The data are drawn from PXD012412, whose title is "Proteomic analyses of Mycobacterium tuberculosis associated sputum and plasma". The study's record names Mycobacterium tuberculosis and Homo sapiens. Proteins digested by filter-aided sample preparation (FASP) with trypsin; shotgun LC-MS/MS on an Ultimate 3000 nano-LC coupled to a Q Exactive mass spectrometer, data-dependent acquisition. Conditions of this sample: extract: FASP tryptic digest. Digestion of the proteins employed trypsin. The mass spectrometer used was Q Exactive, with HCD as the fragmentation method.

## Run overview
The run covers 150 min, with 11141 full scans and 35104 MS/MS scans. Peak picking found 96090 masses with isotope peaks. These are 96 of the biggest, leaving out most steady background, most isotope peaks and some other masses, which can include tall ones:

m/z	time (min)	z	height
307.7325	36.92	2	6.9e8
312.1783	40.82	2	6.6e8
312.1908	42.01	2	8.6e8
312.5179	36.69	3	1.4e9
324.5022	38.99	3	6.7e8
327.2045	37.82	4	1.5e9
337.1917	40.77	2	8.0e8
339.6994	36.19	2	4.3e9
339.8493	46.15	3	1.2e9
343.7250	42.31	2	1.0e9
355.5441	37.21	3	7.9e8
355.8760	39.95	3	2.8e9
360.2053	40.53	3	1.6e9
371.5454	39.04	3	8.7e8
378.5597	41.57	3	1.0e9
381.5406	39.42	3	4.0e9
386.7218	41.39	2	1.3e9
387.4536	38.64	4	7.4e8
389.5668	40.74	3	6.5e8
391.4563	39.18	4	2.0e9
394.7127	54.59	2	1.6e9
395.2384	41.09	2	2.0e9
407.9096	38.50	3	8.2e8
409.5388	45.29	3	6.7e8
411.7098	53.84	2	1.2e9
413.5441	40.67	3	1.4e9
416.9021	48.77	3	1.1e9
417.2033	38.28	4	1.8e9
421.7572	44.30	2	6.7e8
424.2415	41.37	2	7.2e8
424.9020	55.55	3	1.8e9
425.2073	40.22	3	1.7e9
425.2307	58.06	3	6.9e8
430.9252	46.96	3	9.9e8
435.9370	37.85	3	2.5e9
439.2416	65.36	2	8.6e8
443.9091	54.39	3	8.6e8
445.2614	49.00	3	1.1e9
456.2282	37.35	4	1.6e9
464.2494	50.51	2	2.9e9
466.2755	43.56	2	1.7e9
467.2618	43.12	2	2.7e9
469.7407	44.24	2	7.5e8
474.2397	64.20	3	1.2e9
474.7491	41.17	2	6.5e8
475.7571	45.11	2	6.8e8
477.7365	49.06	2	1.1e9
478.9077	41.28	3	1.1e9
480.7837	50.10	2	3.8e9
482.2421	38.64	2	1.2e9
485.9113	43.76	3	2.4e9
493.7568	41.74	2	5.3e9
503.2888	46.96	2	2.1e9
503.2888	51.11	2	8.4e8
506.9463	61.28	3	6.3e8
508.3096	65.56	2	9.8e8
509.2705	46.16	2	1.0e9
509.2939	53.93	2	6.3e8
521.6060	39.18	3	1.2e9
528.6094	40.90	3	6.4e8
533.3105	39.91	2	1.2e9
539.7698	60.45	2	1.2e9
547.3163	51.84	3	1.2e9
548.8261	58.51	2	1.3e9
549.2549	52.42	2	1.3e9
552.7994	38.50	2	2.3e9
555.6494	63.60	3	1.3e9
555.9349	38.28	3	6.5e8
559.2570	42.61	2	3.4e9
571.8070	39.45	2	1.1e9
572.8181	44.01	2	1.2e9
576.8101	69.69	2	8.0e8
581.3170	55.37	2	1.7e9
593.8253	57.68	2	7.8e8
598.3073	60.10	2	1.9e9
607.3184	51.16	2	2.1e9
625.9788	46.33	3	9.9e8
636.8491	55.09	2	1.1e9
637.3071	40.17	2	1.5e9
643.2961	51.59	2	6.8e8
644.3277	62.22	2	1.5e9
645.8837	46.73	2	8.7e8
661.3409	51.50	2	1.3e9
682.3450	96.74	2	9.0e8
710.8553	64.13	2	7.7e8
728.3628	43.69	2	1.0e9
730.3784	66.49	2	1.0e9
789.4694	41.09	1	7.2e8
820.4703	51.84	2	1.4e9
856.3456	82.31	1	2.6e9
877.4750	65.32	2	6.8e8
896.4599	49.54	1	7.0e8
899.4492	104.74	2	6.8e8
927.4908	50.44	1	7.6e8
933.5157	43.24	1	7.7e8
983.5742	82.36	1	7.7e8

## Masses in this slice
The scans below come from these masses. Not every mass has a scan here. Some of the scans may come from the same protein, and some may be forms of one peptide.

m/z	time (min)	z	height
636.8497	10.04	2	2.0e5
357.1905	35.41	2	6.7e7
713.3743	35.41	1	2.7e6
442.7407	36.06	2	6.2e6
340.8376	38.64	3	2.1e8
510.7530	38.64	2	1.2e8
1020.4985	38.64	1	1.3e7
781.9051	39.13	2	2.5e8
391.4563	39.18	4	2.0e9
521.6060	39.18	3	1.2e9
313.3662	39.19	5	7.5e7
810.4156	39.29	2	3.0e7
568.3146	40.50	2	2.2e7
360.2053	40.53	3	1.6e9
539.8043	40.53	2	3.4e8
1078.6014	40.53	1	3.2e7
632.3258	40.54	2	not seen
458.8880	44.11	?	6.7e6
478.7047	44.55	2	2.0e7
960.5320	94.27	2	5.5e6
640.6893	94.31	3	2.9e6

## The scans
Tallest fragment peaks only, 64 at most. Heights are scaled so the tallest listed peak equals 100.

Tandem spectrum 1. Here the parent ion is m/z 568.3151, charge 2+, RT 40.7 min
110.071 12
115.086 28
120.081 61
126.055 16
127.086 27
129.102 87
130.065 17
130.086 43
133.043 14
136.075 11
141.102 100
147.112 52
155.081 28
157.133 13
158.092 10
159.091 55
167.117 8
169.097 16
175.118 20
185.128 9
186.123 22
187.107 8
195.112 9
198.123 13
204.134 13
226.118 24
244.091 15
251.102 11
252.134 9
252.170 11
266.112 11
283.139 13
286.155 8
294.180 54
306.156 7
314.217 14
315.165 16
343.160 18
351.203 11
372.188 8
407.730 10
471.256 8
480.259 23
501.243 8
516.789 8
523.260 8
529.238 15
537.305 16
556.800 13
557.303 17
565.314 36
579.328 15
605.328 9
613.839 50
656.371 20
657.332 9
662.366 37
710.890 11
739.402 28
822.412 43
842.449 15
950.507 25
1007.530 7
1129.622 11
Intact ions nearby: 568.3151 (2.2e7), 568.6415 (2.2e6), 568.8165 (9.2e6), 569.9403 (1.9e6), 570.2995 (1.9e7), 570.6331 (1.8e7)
Marked peaks: y1 +K at 147.11; y2 +F at 294.18; y3 +W at 480.26; y4 +V at 579.33; y7 +GAD at 822.41; y8 +K at 950.51; b1 +(cam)-K at 186.12; b2 +K at 314.22; b5 +GAD at 557.30; b6 +V at 656.37; b7 +W at 842.45; y1-H2O at 129.10; y1-NH3 at 130.09; internal-GAD at 244.09; internal-GADV at 343.16; internal-KGAD at 372.19; Imm-F at 120.08; Imm-W at 159.09
Matches: {"(cam)-KKGADVWFK": "low, 40%", "K(cam)KGADVWFK": "very low, 35%", "none of these": "very low, 25%"}
Positional isomers that this scan does not fully resolve.
Protein: Protein S100-A8 (S100A8, P05109), if the peptide is right

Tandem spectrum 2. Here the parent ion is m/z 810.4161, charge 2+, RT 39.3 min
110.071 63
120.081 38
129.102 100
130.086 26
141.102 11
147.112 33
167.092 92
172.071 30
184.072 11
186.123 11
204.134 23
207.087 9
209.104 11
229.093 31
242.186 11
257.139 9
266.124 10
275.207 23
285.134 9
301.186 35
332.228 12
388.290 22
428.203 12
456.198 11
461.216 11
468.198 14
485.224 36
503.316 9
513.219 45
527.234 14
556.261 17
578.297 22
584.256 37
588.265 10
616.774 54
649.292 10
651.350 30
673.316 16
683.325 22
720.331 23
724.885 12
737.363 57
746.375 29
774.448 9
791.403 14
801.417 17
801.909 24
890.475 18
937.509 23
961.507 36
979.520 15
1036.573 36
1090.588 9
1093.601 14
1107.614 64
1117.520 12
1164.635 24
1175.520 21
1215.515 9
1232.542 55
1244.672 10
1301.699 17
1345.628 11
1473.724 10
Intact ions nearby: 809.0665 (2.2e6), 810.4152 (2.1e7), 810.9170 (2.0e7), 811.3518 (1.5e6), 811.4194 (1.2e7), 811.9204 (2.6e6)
Marked peaks: nothing assigned
Matches: no confident match

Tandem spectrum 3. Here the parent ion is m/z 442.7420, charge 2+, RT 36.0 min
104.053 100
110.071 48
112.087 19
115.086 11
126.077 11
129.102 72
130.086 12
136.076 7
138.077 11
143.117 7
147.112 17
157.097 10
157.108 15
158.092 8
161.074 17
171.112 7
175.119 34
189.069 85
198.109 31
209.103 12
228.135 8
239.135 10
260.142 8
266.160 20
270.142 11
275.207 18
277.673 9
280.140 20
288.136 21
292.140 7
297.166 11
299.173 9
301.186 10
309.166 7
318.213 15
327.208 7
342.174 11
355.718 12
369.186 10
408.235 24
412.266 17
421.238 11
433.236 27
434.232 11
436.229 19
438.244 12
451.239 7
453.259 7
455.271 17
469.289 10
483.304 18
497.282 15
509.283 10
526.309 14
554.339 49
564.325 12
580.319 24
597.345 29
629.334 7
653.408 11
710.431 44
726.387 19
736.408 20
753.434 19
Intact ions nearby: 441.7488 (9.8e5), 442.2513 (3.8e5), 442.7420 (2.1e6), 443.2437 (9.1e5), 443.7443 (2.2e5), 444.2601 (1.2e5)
Marked peaks: y1 +K at 147.11; y2 +K(carb) at 318.21; y3 +H at 455.27; y4 +A at 526.31; y5 +A at 597.35; y5++ at 299.17; y7 +GV at 753.43; b2 +MG at 189.07; b3 +V at 288.14; y1-H2O at 129.10; y1-NH3 at 130.09; y2-NH3 at 301.19; y3-NH3 at 438.24; y4-NH3 at 509.28; y5-NH3 at 580.32; y7-NH3 at 736.41; a2 at 161.07; a3 at 260.14; prec-NH3++ at 434.23; internal-VA-CO at 143.12; internal-GV at 157.10; internal-VA at 171.11; internal-AH at 209.10; internal-GVA at 228.14; internal-AAH at 280.14; internal-HK(carb) at 309.17; internal-AAHK(carb) at 451.24; Imm-M at 104.05; Imm-H at 110.07
Matches: {"MGVAAHK(carb)K": "low, 60%", "(carb)-MGVAAHKK": "very low, 25%"}
Positional isomers that this scan does not fully resolve.
Protein: Protein S100-A8 (S100A8, P05109)

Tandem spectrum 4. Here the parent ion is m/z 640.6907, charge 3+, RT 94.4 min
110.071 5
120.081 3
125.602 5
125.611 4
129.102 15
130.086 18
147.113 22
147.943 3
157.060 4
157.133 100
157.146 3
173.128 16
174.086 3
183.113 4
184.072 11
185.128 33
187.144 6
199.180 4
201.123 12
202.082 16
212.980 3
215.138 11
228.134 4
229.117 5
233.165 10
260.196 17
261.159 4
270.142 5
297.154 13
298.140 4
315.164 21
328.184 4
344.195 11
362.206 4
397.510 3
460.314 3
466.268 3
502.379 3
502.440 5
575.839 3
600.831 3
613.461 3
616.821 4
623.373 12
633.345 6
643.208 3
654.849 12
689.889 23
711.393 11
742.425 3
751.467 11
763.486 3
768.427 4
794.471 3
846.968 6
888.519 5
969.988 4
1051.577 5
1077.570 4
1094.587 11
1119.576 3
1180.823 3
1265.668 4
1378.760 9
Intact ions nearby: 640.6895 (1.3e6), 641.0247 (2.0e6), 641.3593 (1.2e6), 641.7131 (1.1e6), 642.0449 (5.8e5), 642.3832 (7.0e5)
Marked peaks: nothing assigned
Matches: unknown

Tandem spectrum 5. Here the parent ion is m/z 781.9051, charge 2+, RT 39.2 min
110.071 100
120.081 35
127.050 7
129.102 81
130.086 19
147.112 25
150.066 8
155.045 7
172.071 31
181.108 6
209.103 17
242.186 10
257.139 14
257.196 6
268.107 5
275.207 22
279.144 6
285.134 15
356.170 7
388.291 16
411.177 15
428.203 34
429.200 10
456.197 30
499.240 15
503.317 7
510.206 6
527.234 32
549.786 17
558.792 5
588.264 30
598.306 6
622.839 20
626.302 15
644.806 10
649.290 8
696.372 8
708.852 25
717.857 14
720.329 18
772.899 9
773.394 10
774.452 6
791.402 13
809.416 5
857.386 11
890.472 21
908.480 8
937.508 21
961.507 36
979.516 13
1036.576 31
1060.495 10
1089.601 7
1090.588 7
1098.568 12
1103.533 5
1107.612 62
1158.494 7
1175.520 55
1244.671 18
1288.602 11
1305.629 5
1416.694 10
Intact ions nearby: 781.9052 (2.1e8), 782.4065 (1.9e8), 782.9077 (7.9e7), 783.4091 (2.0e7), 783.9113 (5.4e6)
Marked peaks: y1 +K at 147.11; y2 +K at 275.21; y3 +L at 388.29; y4 +D at 503.32; y6 +RD at 774.45; y7 +Y at 937.51; y8 +V at 1036.58; y9 +A at 1107.61; y10 +H at 1244.67; y10++ at 622.84; y11++ +F at 696.37; b2 +GN at 172.07; b4 +FH at 456.20; b5 +A at 527.23; b6 +V at 626.30; b9 +YRD at 1060.50; b10 +D at 1175.52; b10++ at 588.26; b11 +L at 1288.60; b11++ at 644.81; b12 +K at 1416.69; b12++ at 708.85; y1-H2O at 129.10; y1-NH3 at 130.09; y2-H2O at 257.20; y9-H2O at 1089.60; y9-NH3 at 1090.59; b2-NH3 at 155.05; b5-NH3 at 510.21; b10-NH3 at 1158.49; a4 at 428.20; a5 at 499.24; a6 at 598.31; prec-H2O++ at 772.90; prec-NH3++ at 773.39; internal-HA-CO at 181.11; internal-HA at 209.10; internal-LK at 242.19; internal-FH-CO at 257.14; internal-FH at 285.13; internal-FHA at 356.17; Imm-H at 110.07; Imm-F at 120.08
Matches: {"GNFHAVYRDDLKK": "high, 99%"}
Protein: Protein S100-A8 (S100A8, P05109)

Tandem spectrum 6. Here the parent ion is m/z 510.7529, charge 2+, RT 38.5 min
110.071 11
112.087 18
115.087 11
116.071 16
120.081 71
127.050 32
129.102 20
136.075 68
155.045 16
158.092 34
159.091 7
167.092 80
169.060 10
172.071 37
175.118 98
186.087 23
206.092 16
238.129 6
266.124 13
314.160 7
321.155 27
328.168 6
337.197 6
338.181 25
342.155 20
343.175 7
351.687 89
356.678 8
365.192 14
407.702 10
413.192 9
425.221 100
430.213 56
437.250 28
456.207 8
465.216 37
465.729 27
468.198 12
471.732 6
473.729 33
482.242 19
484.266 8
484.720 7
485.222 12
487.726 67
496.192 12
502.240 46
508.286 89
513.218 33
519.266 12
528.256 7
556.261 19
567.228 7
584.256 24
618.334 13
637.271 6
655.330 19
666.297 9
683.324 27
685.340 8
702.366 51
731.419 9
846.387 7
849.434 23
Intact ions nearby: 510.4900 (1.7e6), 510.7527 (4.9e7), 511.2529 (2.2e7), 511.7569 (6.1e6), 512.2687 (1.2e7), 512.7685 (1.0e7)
Against scan 5, this peptide measures about 542.30 Da lighter. Shared peaks include that scan's b2. Moved by the same mass, divided by the ion's charge: scan 5's y10 to 702.37 (y5 here), y10++ to 351.69 (y5++ here), y11++ to 425.22 (y6++ here).
Marked peaks: y1 +R at 175.12; y2 +Y at 338.18; y3 +V at 437.25; y4 +A at 508.29; y5 +H(cam) at 702.37; y5++ at 351.69; y6 +F at 849.43; y6++ at 425.22; y7++ +N at 482.24; b2 +GN at 172.07; b4 +FH(cam) at 513.22; b5 +A at 584.26; b6 +V at 683.32; b7 +Y at 846.39; y1-NH3 at 158.09; y2-NH3 at 321.16; y5-NH3 at 685.34; y5-NH3++ at 343.18; y7-NH3++ at 473.73; b2-NH3 at 155.05; b4-NH3 at 496.19; b5-NH3 at 567.23; b6-NH3 at 666.30; a4 at 485.22; a5 at 556.26; a6 at 655.33; prec-NH3++ at 502.24; internal-H(cam)A-CO at 238.13; internal-H(cam)A at 266.12; internal-FH(cam)-CO at 314.16; internal-FH(cam) at 342.16; internal-H(cam)AV at 365.19; internal-FH(cam)A at 413.19; internal-H(cam)AVY at 528.26; Imm-H at 110.07; Imm-R-NH3 at 112.09; Imm-F at 120.08; Imm-Y at 136.08
Matches: {"GNFH(cam)AVYR": "fairly high, 90%"}
Protein: Protein S100-A8 (S100A8, P05109)

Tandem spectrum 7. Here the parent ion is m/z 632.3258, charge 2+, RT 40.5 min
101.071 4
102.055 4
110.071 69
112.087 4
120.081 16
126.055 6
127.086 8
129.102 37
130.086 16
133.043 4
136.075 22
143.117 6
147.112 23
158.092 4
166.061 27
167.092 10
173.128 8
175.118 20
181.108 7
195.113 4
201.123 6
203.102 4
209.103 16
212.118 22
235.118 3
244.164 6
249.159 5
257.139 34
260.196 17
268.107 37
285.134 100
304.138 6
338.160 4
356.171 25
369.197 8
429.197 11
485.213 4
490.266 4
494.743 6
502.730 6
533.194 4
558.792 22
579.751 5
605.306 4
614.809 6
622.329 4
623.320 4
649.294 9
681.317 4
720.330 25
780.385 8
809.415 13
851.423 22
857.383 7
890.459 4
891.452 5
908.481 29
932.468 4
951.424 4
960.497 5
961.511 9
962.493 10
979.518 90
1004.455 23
Marked peaks: y1 +K at 147.11; y2 +L at 260.20; y6 at 809.42; y7 +V at 908.48; y8 +A at 979.52; y8++ at 490.27; y9++ +H at 558.79; b2 +FH at 285.13; b3 +A at 356.17; b8 at 1004.46; b8++ at 502.73; y1-H2O at 129.10; y1-NH3 at 130.09; y7-NH3 at 891.45; y8-H2O at 961.51; y8-NH3 at 962.49; b3-H2O at 338.16; a2 at 257.14; prec-H2O++ at 623.32; internal-HA-CO at 181.11; internal-HA at 209.10; Imm-H at 110.07; Imm-R-NH3 at 112.09; Imm-F at 120.08; Imm-Y at 136.08
Matches: {"FHAVYRDDLK": "high, 99%"}
Protein: Protein S100-A8 (S100A8, P05109)

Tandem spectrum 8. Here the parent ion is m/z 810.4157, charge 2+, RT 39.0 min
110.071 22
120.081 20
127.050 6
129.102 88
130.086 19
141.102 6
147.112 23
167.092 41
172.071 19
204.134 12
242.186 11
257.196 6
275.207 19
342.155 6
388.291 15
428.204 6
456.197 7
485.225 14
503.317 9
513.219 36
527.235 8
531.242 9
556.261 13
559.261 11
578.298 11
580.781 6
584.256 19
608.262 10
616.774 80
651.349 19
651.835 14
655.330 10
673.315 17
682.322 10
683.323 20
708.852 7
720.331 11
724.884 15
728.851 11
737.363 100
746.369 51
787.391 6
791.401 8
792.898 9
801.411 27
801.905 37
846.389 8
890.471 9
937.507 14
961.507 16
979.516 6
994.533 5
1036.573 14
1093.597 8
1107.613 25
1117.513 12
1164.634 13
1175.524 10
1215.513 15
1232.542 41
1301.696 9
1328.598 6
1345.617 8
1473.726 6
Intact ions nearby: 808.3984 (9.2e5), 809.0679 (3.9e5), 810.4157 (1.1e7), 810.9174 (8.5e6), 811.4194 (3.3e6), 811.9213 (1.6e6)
Compared with scan 5, the neutral mass is about 57.02 Da heavier. Recurring here: that scan's b2, y1, y2, y3, y4, y7, y8 and y9. Moved by the same mass: scan 5's b4 to 513.22, b5 to 584.26, b6 to 683.32, b9 to 1117.51, b10 to 1232.54.
Marked peaks: y1 +K at 147.11; y2 +K at 275.21; y3 +L at 388.29; y4 +D at 503.32; y7 +YRD at 937.51; y8 +V at 1036.57; y9 +A at 1107.61; y10 +H(cam) at 1301.70; y10++ at 651.35; y11++ +F at 724.88; b2 +GN at 172.07; b4 +FH(cam) at 513.22; b5 +A at 584.26; b6 +V at 683.32; b7 +Y at 846.39; b9 +RD at 1117.51; b9++ at 559.26; b10 +D at 1232.54; b10++ at 616.77; b11 +L at 1345.62; b11++ at 673.32; b12 +K at 1473.73; b12++ at 737.36; y1-H2O at 129.10; y1-NH3 at 130.09; y2-H2O at 257.20; b10-NH3 at 1215.51; b10-NH3++ at 608.26; b11-NH3 at 1328.60; b12-NH3++ at 728.85; a4 at 485.23; a5 at 556.26; a6 at 655.33; prec-H2O++ at 801.41; prec-NH3++ at 801.91; internal-LK at 242.19; internal-FH(cam) at 342.16; internal-NFH(cam) at 456.20; internal-NFH(cam)A at 527.24; Imm-H at 110.07; Imm-F at 120.08
Matches: {"GNFH(cam)AVYRDDLKK": "medium, 75%", "none of these": "very low, 25%"}
Protein: Protein S100-A8 (S100A8, P05109), if the peptide is right

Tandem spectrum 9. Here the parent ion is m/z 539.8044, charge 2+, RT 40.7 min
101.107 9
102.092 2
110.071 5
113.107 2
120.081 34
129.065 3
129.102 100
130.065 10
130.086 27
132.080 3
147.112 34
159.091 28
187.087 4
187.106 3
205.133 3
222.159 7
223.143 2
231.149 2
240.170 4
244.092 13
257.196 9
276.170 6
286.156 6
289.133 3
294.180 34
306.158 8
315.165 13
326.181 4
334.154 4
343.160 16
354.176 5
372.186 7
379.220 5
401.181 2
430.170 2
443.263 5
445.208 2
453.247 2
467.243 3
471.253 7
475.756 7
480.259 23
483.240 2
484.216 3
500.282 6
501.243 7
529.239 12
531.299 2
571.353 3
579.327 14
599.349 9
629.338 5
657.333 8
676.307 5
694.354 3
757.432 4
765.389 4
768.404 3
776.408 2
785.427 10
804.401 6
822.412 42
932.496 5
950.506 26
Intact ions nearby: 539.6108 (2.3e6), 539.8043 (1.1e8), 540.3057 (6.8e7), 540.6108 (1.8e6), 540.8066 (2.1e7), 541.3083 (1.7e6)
Marked peaks: y1 +K at 147.11; y2 +F at 294.18; y3 +W at 480.26; y4 +V at 579.33; y5 +D at 694.35; y6 +A at 765.39; y7 +G at 822.41; y8 +K at 950.51; y8++ at 475.76; b2 +KK at 257.20; b5 +GAD at 500.28; b6 +V at 599.35; b7 +W at 785.43; b8 +F at 932.50; y1-H2O at 129.10; y1-NH3 at 130.09; y2-H2O at 276.17; y7-H2O at 804.40; y8-NH3++ at 467.24; b2-NH3 at 240.17; b7-NH3 at 768.40; a1 at 101.11; a6 at 571.35; a7 at 757.43; internal-GA at 129.07; internal-GAD at 244.09; internal-VW at 286.16; internal-WF-CO at 306.16; internal-WF at 334.15; internal-GADV at 343.16; internal-KGAD at 372.19; internal-DVW at 401.18; Imm-F at 120.08; Imm-W at 159.09
Matches: {"KKGADVWFK": "high, 99%"}
Protein: Protein S100-A8 (S100A8, P05109)

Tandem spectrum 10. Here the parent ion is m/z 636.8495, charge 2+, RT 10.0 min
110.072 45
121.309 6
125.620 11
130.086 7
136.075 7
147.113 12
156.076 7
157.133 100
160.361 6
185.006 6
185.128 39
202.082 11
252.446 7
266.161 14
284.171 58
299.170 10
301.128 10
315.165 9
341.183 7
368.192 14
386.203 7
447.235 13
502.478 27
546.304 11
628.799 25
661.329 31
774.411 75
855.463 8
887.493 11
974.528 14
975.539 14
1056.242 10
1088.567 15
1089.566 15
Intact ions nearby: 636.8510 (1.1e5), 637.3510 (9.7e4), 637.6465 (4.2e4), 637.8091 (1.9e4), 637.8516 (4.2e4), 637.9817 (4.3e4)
Marked peaks: y1 +K at 147.11; y2 +H at 284.17; y3 +Y at 447.24; y4 +V at 546.30; y5 +D at 661.33; y6 +I at 774.41; y7 +I at 887.49; y8 +S at 974.53; y9 +N at 1088.57; b2 +AL at 185.13; b3 +N at 299.17; b4 +S at 386.20; y1-NH3 at 130.09; y2-H2O at 266.16; b4-H2O at 368.19; a2 at 157.13; internal-NS at 202.08; internal-YH at 301.13; internal-LNS at 315.17; Imm-H at 110.07; Imm-Y at 136.08; y8 isotope at 975.54; y9 isotope at 1089.57
Matches: {"ALNSIIDVYHK": "high, 99%"}
Protein: Protein S100-A8 (S100A8, P05109)

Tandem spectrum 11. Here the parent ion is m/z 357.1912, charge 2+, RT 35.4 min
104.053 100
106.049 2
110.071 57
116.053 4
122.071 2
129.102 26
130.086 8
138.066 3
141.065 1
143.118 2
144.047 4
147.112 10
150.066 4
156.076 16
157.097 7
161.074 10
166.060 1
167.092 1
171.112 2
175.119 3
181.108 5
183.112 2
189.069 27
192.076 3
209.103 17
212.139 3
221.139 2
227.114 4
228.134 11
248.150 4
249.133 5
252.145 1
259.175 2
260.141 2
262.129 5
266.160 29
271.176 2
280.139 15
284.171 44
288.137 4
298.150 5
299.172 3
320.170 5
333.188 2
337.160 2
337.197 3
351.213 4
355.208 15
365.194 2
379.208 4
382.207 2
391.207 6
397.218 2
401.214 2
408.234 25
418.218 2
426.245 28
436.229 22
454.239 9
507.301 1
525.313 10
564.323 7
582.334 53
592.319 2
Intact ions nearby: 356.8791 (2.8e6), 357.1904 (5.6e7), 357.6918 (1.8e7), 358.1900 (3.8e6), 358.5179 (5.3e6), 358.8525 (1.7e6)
Marked peaks: y1 +K at 147.11; y2 +H at 284.17; y3 +A at 355.21; y4 +A at 426.25; y5 +V at 525.31; y6 +G at 582.33; b2 +MG at 189.07; b3 +V at 288.14; y1-H2O at 129.10; y1-NH3 at 130.09; y2-H2O at 266.16; y3-H2O at 337.20; y4-H2O at 408.23; a2 at 161.07; a3 at 260.14; internal-VA-CO at 143.12; internal-GV at 157.10; internal-VA at 171.11; internal-AH-CO at 181.11; internal-AH at 209.10; internal-GVA at 228.13; internal-AAH at 280.14; internal-GVAA at 299.17; internal-VAAH at 379.21; Imm-M at 104.05; Imm-H at 110.07
Matches: {"MGVAAHK": "high, 99%"}
Protein: Protein S100-A8 (S100A8, P05109)

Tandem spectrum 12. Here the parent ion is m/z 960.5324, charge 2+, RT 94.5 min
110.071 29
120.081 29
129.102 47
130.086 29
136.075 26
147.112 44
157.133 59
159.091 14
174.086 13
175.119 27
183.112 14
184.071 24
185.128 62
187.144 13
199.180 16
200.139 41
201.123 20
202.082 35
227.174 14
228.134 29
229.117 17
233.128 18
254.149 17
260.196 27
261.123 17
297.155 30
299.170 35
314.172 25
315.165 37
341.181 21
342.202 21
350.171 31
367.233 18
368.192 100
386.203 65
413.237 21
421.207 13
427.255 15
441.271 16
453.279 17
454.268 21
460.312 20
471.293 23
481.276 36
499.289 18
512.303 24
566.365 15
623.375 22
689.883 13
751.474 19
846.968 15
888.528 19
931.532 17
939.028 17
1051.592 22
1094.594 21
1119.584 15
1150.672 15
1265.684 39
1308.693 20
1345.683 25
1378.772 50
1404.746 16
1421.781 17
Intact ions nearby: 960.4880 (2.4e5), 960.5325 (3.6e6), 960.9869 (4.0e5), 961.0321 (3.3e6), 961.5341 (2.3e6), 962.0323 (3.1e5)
Marked peaks: nothing assigned
Matches: unidentified

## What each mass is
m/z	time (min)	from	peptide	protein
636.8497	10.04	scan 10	ALNSIIDVYHK	S100A8
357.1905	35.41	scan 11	MGVAAHK	S100A8
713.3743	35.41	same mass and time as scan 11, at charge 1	MGVAAHK	S100A8
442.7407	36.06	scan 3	MGVAAHK(carb)K (site uncertain)	S100A8
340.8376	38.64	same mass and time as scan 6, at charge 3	GNFH(cam)AVYR	S100A8
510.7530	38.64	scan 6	GNFH(cam)AVYR	S100A8
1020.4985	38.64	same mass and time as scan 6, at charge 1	GNFH(cam)AVYR	S100A8
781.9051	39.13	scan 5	GNFHAVYRDDLKK	S100A8
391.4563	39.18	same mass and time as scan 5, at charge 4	GNFHAVYRDDLKK	S100A8
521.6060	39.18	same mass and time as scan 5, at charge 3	GNFHAVYRDDLKK	S100A8
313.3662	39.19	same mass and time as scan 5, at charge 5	GNFHAVYRDDLKK	S100A8
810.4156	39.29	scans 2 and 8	GNFH(cam)AVYRDDLKK (uncertain)	S100A8, if the peptide is right
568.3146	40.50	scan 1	(cam)-KKGADVWFK (only a guess)	S100A8, if the peptide is right
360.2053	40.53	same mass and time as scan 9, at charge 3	KKGADVWFK	S100A8
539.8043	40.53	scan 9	KKGADVWFK	S100A8
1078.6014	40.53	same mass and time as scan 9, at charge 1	KKGADVWFK	S100A8
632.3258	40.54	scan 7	FHAVYRDDLK	S100A8
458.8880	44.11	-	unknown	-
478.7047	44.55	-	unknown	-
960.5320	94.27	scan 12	unknown	-
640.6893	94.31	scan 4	unknown	-

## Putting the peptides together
- Scans 3, 5, 6, 7, 9, 10 and 11: 7 peptides of Protein S100-A8 (S100A8, P05109). These scans cover residues 8-18, 24-36, 48-56 and 78-85 of its 93 residues. Scans 1 and 8 may belong here too.